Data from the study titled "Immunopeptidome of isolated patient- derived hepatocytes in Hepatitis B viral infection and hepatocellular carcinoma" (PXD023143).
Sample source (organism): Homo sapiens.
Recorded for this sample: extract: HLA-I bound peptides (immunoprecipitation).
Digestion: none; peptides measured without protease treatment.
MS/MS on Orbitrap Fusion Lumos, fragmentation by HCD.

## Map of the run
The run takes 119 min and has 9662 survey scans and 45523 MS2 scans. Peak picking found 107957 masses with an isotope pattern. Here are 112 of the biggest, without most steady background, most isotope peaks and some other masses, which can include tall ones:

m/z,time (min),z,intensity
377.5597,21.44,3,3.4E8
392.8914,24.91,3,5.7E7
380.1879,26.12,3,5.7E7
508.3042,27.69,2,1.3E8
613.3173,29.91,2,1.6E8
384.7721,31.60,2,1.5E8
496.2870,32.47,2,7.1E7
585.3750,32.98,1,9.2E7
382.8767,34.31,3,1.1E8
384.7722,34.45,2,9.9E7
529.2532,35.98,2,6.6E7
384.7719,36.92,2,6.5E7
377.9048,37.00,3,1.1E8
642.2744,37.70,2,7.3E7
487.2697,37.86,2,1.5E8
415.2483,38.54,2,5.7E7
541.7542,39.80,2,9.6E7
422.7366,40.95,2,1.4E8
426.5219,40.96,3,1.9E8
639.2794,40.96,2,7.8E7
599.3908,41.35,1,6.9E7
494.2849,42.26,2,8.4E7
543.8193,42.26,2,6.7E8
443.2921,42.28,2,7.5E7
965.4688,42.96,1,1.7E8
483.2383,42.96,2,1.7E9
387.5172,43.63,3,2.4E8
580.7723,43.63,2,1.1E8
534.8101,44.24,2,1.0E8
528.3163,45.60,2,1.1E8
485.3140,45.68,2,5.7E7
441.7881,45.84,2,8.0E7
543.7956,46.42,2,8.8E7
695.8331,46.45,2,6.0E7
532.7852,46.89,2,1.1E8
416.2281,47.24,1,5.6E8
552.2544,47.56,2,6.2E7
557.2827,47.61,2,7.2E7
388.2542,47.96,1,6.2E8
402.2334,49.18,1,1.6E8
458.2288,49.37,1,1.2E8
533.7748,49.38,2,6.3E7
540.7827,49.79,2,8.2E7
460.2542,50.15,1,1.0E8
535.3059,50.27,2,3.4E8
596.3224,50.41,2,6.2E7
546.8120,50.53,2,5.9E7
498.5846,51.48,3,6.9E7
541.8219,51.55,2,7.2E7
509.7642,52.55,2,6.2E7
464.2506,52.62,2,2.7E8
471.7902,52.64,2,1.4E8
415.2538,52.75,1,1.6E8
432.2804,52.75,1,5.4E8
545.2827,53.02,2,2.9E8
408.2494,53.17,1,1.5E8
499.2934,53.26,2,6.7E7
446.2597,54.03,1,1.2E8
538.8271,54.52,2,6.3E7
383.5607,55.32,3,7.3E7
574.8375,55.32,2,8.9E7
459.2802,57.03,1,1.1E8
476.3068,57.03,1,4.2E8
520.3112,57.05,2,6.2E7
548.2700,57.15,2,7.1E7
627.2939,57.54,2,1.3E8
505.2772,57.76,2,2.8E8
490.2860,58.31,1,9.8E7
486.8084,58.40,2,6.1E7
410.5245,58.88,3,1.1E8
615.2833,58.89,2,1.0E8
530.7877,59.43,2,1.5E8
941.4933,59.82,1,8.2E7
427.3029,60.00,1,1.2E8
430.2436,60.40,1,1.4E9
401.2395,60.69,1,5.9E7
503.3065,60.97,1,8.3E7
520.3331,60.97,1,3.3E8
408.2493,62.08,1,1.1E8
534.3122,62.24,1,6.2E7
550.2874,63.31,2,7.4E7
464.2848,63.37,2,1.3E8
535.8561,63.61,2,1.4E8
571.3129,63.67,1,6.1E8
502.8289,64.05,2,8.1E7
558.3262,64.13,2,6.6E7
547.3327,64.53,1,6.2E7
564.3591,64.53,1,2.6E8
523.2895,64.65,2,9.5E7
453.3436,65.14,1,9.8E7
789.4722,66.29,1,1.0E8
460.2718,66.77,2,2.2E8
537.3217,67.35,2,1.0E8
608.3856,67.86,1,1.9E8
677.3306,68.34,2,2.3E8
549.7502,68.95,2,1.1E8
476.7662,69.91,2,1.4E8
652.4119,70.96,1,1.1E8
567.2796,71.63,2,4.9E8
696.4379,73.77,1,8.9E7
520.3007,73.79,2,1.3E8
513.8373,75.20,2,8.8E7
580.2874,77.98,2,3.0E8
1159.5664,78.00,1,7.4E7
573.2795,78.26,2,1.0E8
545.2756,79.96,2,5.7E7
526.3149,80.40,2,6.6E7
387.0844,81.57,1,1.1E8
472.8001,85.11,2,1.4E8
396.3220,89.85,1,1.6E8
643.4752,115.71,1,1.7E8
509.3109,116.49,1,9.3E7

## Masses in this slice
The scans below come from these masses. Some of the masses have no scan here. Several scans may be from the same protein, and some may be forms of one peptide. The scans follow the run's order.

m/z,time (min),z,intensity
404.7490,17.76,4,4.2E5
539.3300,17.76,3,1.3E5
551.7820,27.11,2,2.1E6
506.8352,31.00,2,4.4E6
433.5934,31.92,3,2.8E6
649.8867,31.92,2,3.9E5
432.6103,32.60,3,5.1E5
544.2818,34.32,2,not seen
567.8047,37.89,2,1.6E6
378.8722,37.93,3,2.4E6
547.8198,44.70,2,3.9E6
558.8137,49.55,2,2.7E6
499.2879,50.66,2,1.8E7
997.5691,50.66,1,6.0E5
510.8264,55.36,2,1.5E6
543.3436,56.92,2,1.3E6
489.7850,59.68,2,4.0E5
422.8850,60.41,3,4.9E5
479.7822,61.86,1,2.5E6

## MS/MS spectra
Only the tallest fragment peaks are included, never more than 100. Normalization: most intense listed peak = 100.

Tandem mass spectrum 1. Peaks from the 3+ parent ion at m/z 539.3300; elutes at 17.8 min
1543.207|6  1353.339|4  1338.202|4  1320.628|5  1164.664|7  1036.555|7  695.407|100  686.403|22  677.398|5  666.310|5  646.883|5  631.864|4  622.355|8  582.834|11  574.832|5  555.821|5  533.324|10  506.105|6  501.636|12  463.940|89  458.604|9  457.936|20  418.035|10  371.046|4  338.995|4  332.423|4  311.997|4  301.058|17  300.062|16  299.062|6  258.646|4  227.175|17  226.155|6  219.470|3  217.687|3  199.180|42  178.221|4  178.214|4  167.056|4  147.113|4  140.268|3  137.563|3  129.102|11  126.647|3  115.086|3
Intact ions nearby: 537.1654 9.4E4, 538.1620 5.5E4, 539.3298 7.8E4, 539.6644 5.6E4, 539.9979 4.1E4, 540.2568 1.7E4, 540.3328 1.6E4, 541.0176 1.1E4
First choice: LLPKKTESQKTKSK
Assignment confidence: 90%
Peak labels: 129.102 y1-H2O; 147.113 y1; 199.180 a2; 226.155 PK internal; 227.175 b2; 463.940 y12+++; 501.636 y13+++; 533.324 prec-H2O+++; 582.834 y10++; 646.883 y11++; 686.403 y12-H2O++; 695.407 y12++; 1036.555 y9; 1164.664 y10

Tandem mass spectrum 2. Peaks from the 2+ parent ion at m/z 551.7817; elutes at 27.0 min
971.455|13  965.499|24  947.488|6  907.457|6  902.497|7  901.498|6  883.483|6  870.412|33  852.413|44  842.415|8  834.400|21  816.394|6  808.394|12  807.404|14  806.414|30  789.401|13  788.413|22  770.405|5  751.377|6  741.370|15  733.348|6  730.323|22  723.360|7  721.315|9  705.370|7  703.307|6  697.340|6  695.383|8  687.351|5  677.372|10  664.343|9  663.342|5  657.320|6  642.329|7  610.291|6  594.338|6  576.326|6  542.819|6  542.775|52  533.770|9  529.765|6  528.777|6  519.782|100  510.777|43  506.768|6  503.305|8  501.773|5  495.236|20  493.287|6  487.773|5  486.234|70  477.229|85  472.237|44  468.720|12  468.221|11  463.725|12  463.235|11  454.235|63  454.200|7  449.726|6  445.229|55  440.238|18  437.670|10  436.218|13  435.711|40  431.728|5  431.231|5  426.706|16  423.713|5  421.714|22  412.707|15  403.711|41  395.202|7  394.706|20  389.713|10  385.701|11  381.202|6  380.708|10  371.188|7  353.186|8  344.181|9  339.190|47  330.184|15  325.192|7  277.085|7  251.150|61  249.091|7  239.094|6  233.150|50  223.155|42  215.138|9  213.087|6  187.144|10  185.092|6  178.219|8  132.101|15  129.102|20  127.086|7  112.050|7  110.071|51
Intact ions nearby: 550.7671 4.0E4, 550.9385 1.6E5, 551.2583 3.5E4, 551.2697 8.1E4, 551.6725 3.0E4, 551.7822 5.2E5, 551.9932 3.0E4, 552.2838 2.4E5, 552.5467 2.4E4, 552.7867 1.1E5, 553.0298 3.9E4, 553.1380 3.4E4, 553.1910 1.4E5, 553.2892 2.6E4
First choice: HLKNTM(+15.99)ETI
Assignment confidence: 99%
Peak labels: 110.071 imm(H); 132.101 y1; 215.138 y2-H2O; 223.155 a2; 233.150 y2; 251.150 b2; 344.181 y3-H2O; 371.188 b6++; 426.706 y7++; 435.711 b7++; 445.229 y4-CH4SO; 477.229 b8-H2O++; 486.234 b8++; 493.287 b4; 519.782 prec-CH4SO++; 542.775 prec-H2O++; 576.326 b5-H2O; 594.338 b5; 677.372 b6-CH4SO; 723.360 b6-H2O; 741.370 b6; 788.413 y7-CH4SO; 806.414 b7-CH4SO; 834.400 y7-H2O; 842.415 a7; 852.413 y7; 870.412 b7; 901.498 y8-CH4SO; 902.497 y8-CH4SO 13C; 907.457 b8-CH4SO; 947.488 y8-H2O; 965.499 y8; 971.455 b8

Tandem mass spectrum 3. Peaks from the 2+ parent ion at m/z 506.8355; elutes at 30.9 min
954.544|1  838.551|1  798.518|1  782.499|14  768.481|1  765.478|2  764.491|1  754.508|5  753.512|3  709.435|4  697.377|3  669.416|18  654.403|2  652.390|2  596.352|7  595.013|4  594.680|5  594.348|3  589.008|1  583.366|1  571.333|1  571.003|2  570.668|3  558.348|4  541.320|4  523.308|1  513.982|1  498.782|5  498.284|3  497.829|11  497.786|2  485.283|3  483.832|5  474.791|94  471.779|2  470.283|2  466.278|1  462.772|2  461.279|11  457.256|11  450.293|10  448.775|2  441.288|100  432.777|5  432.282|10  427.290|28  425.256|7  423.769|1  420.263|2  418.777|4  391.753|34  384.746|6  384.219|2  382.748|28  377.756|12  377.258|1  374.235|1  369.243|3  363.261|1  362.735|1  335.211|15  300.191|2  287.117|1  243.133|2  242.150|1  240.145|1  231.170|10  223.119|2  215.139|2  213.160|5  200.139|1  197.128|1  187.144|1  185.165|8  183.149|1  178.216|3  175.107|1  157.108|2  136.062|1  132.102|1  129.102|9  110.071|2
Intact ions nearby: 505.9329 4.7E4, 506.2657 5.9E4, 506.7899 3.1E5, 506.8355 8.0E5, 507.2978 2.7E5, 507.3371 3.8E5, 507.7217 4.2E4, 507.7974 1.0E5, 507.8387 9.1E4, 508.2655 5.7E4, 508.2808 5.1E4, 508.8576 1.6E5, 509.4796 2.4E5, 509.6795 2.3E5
First choice: RQGKAKLVI
Assignment confidence: 98%
Peak labels: 132.102 y1; 200.139 KA internal; 213.160 y2-H2O; 231.170 y2; 335.211 b6++; 382.748 b7-H2O++; 391.753 b7++; 432.282 b8-H2O++; 432.777 b8-NH3++; 441.288 b8++; 470.283 b4; 497.829 prec-H2O++; 523.308 b5-H2O; 541.320 b5; 652.390 b6-NH3; 669.416 b6; 754.508 a7; 764.491 b7-H2O; 765.478 b7-NH3; 782.499 b7

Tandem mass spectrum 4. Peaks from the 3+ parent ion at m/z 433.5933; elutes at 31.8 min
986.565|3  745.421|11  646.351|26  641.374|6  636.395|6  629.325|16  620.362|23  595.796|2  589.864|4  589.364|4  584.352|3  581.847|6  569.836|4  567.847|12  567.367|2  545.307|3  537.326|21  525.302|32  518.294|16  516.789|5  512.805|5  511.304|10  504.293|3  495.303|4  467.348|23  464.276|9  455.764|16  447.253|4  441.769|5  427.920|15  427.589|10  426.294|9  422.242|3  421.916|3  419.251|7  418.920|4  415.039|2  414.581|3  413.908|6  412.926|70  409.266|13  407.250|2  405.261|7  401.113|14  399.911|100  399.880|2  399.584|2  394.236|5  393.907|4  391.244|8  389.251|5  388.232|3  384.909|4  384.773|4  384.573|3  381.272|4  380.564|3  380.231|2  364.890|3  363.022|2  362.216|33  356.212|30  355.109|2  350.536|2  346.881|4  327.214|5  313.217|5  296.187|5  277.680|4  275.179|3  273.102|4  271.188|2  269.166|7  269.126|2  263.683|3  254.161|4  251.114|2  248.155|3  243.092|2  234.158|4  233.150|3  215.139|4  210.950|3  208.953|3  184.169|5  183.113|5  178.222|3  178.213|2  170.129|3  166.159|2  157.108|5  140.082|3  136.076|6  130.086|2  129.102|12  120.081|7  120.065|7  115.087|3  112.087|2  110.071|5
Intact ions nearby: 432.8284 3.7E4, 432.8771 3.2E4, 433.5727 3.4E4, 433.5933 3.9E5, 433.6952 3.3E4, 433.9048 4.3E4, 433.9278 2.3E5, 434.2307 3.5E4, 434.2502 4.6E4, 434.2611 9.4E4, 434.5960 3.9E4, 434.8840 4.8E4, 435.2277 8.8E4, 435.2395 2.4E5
First choice: RRLQVQERLT
Assignment confidence: 99%
Peak labels: 112.087 imm(R-NH3); 120.065 y1; 157.108 b2++; 215.139 y2-H2O; 233.150 y2; 269.166 b4-NH3++; 277.680 b4++; 327.214 b5++; 389.251 y3; 391.244 b6++; 409.266 b3-NH3; 426.294 b3; 427.589 prec-H2O+++; 427.920 prec-NH3+++; 447.253 b7-NH3++; 455.764 b7++; 518.294 y4; 525.302 b8-NH3++; 537.326 b4-NH3; 581.847 b9-NH3++; 629.325 y5-NH3; 636.395 b5-NH3; 646.351 y5; 745.421 y6; 986.565 y8

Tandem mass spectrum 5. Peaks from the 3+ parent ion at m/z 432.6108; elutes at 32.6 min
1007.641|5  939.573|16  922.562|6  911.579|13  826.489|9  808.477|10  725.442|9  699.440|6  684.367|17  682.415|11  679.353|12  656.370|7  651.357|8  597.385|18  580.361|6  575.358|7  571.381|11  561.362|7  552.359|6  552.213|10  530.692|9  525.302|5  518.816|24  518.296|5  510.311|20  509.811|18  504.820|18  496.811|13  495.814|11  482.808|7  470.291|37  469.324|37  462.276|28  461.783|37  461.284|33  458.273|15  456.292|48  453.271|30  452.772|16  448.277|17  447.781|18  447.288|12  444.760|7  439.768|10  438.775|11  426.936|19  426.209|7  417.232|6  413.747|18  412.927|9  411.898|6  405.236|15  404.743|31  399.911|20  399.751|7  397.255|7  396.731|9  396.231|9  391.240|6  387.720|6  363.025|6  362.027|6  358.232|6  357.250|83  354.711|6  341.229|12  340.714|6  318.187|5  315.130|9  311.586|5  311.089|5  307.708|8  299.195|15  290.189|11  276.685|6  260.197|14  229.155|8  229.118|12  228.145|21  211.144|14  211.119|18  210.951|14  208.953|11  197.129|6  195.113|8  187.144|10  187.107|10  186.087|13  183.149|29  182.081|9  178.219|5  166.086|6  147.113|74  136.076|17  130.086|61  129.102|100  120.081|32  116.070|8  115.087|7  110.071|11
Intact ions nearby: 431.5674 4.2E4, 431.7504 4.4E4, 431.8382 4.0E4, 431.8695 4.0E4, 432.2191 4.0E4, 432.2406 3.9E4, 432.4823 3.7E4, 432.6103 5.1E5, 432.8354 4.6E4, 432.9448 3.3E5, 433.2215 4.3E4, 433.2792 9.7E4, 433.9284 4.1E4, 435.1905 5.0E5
First choice: ARLKQQTIPLK
Assignment confidence: 99%
Peak labels: 129.102 y1-H2O; 130.086 y1-NH3; 147.113 y1; 183.149 IP-CO internal; 211.119 b2-NH3; 211.144 IP internal; 228.145 b2; 260.197 y2; 290.189 b5-H2O++; 299.195 b5++; 341.229 b3; 354.711 b6-NH3++; 357.250 y3; 404.743 b7-H2O++; 405.236 b7-NH3++; 413.747 b7++; 426.936 prec-NH3+++; 461.284 b8-H2O++; 461.783 b8-H2O++ 13C; 469.324 b4; 470.291 b8++; 509.811 b9-H2O++; 510.311 b9-H2O++ 13C; 518.816 b9++; 571.381 y5; 575.358 b10++; 580.361 b5-NH3; 597.385 b5; 682.415 y6-NH3; 699.440 y6; 725.442 b6; 808.477 b7-H2O; 826.489 b7; 911.579 a8; 939.573 b8

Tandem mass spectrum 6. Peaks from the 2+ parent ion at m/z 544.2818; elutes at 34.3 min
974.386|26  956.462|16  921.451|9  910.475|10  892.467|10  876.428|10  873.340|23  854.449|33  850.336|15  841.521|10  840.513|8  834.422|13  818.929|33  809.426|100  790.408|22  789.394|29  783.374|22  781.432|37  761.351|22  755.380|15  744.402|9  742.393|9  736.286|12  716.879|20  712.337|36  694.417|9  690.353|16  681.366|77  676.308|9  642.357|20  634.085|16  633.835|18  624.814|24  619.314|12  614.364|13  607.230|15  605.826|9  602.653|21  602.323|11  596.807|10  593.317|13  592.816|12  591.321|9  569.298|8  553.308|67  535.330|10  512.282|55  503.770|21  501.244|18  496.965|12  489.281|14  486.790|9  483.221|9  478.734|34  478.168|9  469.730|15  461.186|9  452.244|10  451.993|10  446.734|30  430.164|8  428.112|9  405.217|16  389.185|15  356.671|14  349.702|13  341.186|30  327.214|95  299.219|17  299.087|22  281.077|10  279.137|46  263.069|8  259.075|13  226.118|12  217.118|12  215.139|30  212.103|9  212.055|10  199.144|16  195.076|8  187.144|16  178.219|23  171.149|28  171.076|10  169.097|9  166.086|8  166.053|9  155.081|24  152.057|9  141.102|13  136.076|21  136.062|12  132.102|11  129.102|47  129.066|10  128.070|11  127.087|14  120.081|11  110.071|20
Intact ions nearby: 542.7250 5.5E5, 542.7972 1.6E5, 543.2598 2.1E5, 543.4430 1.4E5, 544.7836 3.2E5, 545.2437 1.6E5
First choice: RVAPEQQM(+15.99)I
Assignment confidence: 99%
Peak labels: 132.102 y1; 215.139 y2-CH4SO; 279.137 y2; 299.219 a3; 327.214 b3; 341.186 b6++; 389.185 y3-H2O; 405.217 b7++; 469.730 b8-H2O++; 478.734 b8++; 483.221 PEQQ internal; 512.282 prec-CH4SO++; 553.308 b5; 681.366 b6; 761.351 y6; 781.432 a7; 809.426 b7; 892.467 b8-CH4SO; 956.462 b8

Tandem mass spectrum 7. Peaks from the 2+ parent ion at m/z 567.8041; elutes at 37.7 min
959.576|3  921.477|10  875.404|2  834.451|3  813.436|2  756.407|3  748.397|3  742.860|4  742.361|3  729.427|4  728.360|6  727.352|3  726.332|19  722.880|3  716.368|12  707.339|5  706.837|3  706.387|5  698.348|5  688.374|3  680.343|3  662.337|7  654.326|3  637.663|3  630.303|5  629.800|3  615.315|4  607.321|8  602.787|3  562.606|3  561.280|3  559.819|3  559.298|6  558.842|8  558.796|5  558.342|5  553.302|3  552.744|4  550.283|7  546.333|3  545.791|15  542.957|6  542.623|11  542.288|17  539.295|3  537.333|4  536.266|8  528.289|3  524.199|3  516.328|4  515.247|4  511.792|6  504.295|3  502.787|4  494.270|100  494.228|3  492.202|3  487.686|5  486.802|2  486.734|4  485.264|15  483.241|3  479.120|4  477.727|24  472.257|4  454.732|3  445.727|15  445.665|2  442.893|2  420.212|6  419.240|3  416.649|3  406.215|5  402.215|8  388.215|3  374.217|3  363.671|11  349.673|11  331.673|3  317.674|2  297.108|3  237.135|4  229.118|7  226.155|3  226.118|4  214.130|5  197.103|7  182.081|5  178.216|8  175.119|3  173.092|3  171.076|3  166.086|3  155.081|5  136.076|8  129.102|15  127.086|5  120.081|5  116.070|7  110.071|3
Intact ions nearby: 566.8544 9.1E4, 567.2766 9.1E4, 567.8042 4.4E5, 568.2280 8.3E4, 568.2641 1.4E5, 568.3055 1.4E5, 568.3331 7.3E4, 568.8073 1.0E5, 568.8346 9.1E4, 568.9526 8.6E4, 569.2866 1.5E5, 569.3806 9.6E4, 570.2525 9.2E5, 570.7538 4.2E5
First choice: GRSQVSTPRF
Assignment confidence: 99%
Peak labels: 120.081 imm(F); 166.086 y1; 197.103 b2-NH3; 214.130 b2; 402.215 y3-NH3; 419.240 y3; 485.264 b9++; 528.289 b5; 539.295 y9++; 558.796 prec-H2O++; 559.298 prec-H2O++ 13C; 607.321 y5; 615.315 b6; 688.374 y6-H2O; 706.387 y6; 716.368 b7; 834.451 y7; 921.477 y8

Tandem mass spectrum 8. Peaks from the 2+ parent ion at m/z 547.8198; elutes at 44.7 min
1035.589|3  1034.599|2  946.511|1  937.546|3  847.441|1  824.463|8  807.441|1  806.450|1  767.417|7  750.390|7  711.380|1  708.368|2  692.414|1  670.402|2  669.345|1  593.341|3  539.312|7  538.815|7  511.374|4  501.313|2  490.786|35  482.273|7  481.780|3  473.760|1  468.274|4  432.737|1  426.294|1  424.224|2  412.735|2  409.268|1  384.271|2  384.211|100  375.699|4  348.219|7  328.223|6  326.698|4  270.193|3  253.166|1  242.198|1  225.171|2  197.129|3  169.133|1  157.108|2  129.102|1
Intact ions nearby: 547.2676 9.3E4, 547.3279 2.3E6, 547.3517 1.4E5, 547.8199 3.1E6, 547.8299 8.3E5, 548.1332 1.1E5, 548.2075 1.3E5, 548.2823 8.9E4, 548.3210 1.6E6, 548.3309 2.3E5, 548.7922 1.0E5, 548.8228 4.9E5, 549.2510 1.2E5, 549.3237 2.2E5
First choice: RLRPEDPVL
Assignment confidence: 99%
Peak labels: 169.133 PV-CO internal; 197.129 PV internal; 242.198 a2; 253.166 b2-NH3; 270.193 b2; 326.698 b5++; 328.223 y3; 375.699 b6-NH3++; 384.211 b6++; 409.268 b3-NH3; 424.224 b7-NH3++; 426.294 b3; 432.737 b7++; 473.760 b8-NH3++; 482.273 b8++; 538.815 prec-H2O++; 539.312 prec-NH3++; 669.345 y6; 750.390 b6-NH3; 767.417 b6; 807.441 y7-H2O; 847.441 b7-NH3; 946.511 b8-NH3

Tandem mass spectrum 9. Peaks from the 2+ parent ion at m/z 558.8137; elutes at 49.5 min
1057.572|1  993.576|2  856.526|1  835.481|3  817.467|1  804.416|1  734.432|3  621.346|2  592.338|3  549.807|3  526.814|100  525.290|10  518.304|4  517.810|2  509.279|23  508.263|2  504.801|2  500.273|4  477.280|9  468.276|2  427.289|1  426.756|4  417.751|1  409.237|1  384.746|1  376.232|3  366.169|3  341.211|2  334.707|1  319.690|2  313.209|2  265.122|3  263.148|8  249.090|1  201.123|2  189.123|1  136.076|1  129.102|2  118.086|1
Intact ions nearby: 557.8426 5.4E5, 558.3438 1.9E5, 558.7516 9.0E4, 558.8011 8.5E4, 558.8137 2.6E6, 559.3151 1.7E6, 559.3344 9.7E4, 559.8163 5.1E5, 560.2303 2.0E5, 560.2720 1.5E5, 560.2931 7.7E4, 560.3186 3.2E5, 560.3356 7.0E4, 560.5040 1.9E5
First choice: RRPDLLTM(+15.99)V
Assignment confidence: 99%
Peak labels: 118.086 y1; 201.123 y2-CH4SO; 263.148 b4++; 265.122 y2; 313.209 b2; 319.690 b5++; 366.169 y3; 376.232 b6++; 417.751 b7-H2O++; 426.756 b7++; 500.273 b8++; 508.263 b4-NH3; 525.290 b4; 526.814 prec-CH4SO++; 549.807 prec-H2O++; 592.338 y5; 621.346 b5-NH3; 734.432 b6-NH3; 804.416 y7; 835.481 b7-NH3

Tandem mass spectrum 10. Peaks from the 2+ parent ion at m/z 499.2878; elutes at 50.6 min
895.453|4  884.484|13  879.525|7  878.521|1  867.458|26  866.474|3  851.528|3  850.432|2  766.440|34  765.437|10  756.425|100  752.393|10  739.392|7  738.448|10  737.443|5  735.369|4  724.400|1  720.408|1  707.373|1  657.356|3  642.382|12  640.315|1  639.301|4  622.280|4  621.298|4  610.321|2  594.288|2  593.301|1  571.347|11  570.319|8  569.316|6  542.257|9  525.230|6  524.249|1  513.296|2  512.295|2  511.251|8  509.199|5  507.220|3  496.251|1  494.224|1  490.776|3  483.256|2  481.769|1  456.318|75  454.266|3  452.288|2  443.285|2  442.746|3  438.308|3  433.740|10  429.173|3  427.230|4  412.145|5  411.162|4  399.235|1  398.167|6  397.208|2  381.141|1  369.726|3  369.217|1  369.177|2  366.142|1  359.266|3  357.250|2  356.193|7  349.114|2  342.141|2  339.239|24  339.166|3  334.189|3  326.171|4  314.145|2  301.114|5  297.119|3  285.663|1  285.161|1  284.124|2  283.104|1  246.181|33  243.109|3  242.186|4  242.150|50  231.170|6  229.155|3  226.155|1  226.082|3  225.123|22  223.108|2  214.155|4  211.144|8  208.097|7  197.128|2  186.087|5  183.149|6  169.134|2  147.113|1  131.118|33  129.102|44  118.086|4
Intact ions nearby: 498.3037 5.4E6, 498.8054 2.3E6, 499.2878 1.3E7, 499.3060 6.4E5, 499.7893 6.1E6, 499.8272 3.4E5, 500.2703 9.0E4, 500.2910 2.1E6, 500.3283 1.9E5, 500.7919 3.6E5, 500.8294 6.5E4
First choice: LQNADPLKV
Assignment confidence: 99%
Peak labels: 118.086 y1; 183.149 PL-CO internal; 186.087 NA internal; 211.144 PL internal; 214.155 a2; 225.123 b2-NH3; 229.155 y2-NH3; 242.150 b2; 242.186 LK internal; 243.109 QN internal; 246.181 y2; 284.124 ADP internal; 301.114 NAD internal; 314.145 QNA internal; 326.171 DPL internal; 339.166 b3-NH3; 339.239 PLK internal; 356.193 b3; 359.266 y3; 397.208 ADPL internal; 398.167 NADP internal; 399.235 a4; 427.230 b4; 429.173 QNAD internal; 433.740 y8-H2O++; 438.308 y4-H2O; 442.746 y8++; 454.266 DPLK internal; 456.318 y4; 490.776 prec-NH3++; 524.249 b5-H2O; 525.230 b5-NH3; 542.257 b5; 571.347 y5; 621.298 b6-H2O; 622.280 b6-NH3; 642.382 y6; 724.400 a7; 735.369 b7-NH3; 739.392 y7-NH3; 752.393 b7; 756.425 y7; 866.474 y8-H2O; 867.458 y8-NH3; 884.484 y8
Probably co-isolated: RQVQGPVLV, charge 2, m/z 498.30; its peaks: 231.170 y2; 512.295 b4; 569.316 b5; 765.437 b7; 878.521 b8

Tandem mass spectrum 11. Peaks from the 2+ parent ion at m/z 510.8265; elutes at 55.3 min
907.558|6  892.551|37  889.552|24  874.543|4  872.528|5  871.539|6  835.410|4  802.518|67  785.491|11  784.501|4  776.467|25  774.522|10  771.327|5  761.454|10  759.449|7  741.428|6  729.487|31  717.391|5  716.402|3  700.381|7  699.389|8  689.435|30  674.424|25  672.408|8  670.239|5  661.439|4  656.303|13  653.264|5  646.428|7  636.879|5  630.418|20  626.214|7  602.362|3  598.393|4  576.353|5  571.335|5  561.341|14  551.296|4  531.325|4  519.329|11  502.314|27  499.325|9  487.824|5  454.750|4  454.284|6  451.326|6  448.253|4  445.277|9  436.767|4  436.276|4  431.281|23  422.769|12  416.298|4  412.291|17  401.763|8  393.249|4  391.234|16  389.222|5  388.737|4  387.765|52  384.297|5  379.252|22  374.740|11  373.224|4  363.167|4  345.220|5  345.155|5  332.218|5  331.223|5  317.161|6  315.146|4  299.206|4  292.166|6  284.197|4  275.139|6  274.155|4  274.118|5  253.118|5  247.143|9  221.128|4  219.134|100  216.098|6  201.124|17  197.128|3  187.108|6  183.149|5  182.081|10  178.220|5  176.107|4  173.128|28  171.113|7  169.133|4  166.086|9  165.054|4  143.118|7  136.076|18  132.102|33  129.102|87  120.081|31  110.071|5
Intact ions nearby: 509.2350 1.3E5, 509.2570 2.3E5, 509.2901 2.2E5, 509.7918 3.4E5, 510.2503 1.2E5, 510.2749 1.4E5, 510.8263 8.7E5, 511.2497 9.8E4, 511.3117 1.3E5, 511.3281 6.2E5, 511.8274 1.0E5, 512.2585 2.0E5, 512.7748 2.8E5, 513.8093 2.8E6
First choice: KYVKGLISI
Assignment confidence: 99%
Peak labels: 132.102 y1; 136.076 imm(Y); 143.118 GL-CO internal; 171.113 GL internal; 201.124 y2-H2O; 219.134 y2; 274.155 b2-H2O; 275.139 b2-NH3; 284.197 GLI internal; 292.166 b2; 299.206 KGL internal; 332.218 y3; 345.220 b6++; 373.224 b3-H2O; 391.234 b3; 393.249 b7-NH3++; 401.763 b7++; 412.291 KGLI internal; 436.276 b8-H2O++; 436.767 b8-NH3++; 445.277 b8++; 448.253 YVKG internal; 519.329 b4; 576.353 b5; 630.418 y6; 661.439 a6; 672.408 b6-NH3; 689.435 b6; 729.487 y7; 774.522 a7; 784.501 b7-H2O; 785.491 b7-NH3; 802.518 b7; 871.539 b8-H2O; 872.528 b8-NH3; 874.543 y8-H2O; 889.552 b8; 892.551 y8

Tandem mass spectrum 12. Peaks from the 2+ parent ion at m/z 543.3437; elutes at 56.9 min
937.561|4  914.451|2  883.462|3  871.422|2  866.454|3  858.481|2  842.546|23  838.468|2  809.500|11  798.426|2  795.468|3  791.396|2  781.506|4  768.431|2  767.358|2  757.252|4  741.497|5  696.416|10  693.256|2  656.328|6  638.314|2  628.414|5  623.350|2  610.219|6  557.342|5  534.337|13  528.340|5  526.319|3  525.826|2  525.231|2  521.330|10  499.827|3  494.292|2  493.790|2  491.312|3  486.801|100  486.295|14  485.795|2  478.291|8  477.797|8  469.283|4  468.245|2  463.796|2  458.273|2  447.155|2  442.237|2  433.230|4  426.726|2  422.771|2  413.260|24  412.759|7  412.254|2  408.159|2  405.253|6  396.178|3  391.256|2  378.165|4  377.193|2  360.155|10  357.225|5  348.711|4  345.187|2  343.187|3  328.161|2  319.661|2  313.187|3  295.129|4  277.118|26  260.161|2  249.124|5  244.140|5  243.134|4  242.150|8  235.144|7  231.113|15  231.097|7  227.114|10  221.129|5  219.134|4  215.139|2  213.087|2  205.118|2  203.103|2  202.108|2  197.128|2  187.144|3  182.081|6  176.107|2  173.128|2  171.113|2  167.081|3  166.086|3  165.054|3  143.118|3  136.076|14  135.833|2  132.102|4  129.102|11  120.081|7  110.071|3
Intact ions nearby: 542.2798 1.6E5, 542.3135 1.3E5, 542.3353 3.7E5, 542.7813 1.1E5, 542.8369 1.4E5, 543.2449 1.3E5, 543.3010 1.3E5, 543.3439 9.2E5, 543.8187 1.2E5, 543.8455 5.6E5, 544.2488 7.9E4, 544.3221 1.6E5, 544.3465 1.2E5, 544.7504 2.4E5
First choice: SRTLVRLQL
Assignment confidence: 99%
Peak labels: 132.102 y1; 221.129 b4-NH3++; 227.114 b2-NH3; 242.150 y2-H2O; 243.134 y2-NH3; 244.140 b2; 260.161 y2; 328.161 b3-NH3; 345.187 b3; 348.711 b6-NH3++; 357.225 b6++; 405.253 b7-NH3++; 413.260 y7-NH3++; 458.273 b4; 469.283 b8-NH3++; 477.797 b8++; 491.312 y8-NH3++; 499.827 y8++; 534.337 prec-H2O++; 557.342 b5; 628.414 y5; 696.416 b6-NH3; 741.497 y6; 809.500 b7-NH3; 842.546 y7; 937.561 b8-NH3

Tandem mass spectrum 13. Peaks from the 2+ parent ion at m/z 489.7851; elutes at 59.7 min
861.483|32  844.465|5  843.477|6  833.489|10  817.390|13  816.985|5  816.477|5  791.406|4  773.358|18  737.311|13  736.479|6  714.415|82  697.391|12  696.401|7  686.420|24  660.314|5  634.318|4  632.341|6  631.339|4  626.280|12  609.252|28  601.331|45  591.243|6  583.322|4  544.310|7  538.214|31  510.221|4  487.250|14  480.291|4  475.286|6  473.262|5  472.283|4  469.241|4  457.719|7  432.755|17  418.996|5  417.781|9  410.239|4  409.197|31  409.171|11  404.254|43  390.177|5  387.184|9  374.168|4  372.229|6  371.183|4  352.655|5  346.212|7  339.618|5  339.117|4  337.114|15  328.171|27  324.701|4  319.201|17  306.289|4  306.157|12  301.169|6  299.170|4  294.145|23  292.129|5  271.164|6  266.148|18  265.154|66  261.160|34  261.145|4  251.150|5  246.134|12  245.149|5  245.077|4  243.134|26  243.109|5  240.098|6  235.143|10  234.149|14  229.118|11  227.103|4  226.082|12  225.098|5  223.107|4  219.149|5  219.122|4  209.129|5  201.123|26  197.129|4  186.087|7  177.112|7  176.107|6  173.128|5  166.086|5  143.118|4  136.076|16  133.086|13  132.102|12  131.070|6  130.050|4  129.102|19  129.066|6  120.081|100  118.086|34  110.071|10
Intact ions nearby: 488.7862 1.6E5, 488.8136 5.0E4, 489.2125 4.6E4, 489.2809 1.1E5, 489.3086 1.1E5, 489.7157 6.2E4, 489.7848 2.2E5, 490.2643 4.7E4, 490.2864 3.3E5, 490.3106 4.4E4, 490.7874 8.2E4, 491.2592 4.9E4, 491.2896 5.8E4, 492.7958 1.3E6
First choice: KVSTQGLFV
Assignment confidence: 98%
Peak labels: 118.086 y1; 120.081 imm(F); 265.154 y2; 299.170 QGL internal; 301.169 b6++; 374.168 STQG internal; 544.310 b5; 583.322 b6-H2O; 601.331 b6; 686.420 a7; 696.401 b7-H2O; 697.391 b7-NH3; 714.415 b7; 833.489 a8; 843.477 b8-H2O; 844.465 b8-NH3; 861.483 b8

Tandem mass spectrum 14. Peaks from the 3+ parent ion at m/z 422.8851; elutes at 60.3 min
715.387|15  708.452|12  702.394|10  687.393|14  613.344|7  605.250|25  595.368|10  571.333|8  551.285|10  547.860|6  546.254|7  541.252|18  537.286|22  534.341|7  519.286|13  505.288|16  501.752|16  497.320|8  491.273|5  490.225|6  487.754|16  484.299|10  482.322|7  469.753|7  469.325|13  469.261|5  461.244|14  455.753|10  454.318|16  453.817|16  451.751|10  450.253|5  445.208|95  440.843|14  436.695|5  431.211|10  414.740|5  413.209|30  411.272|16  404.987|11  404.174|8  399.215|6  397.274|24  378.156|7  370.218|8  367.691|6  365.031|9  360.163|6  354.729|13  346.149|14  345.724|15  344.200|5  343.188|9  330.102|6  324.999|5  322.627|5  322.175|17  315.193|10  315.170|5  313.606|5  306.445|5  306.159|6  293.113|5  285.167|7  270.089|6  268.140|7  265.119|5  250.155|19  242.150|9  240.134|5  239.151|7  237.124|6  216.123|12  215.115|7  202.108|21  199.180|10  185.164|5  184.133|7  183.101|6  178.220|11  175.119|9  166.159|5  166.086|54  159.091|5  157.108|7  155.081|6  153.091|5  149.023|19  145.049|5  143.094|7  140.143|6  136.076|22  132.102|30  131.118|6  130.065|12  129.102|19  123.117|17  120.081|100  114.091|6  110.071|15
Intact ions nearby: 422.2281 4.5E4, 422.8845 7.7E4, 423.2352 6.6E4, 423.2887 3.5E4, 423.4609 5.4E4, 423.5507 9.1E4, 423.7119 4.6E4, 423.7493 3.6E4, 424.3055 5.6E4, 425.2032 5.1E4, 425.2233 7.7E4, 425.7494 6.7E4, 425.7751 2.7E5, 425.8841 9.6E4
First choice: RWM(+15.99)DQRLVF
Assignment confidence: 99%
Peak labels: 120.081 imm(F); 159.091 imm(W); 166.086 y1; 315.193 a2; 343.188 b2; 436.695 b6-NH3++; 445.208 b6++; 490.225 b3; 497.320 QRLV internal; 501.752 b7++; 534.341 y4; 541.252 b4-CH4SO; 551.285 b8++; 605.250 b4

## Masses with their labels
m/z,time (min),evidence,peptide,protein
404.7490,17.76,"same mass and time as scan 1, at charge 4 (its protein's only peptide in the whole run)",LLPKKTESQKTKSK,H2AJ (rests on one peptide)
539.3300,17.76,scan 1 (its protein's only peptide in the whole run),LLPKKTESQKTKSK,H2AJ (rests on one peptide)
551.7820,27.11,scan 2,HLKNTM(+15.99)ETI,CD74
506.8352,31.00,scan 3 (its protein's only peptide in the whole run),RQGKAKLVI,RPL30 (rests on one peptide)
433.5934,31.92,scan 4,RRLQVQERLT,GCH1
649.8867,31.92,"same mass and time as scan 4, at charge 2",RRLQVQERLT,GCH1
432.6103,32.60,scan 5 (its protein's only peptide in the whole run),ARLKQQTIPLK,HAUS1 (rests on one peptide)
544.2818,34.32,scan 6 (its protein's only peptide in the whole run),RVAPEQQM(+15.99)I,PPP1R16B (rests on one peptide)
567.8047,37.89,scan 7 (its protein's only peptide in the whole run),GRSQVSTPRF,PTTG1 (rests on one peptide)
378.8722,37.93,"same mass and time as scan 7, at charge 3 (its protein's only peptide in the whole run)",GRSQVSTPRF,PTTG1 (rests on one peptide)
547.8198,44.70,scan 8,RLRPEDPVL,GEMIN5
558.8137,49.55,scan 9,RRPDLLTM(+15.99)V,PEA15
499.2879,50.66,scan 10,LQNADPLKV,CD74
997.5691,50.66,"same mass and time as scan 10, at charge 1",LQNADPLKV,CD74
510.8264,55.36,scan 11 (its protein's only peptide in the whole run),KYVKGLISI,WDR35 (rests on one peptide)
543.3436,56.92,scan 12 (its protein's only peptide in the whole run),SRTLVRLQL,RAB32 (rests on one peptide)
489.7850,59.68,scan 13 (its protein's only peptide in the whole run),KVSTQGLFV,BFAR (rests on one peptide)
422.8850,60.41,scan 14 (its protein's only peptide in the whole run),RWM(+15.99)DQRLVF,GABRP (rests on one peptide)
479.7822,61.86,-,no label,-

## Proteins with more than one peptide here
- Scans 2 and 10: 2 peptides of HLA class II histocompatibility antigen gamma chain (CD74, P04233). These scans cover residues 146-154 and 168-176 of its 296 residues.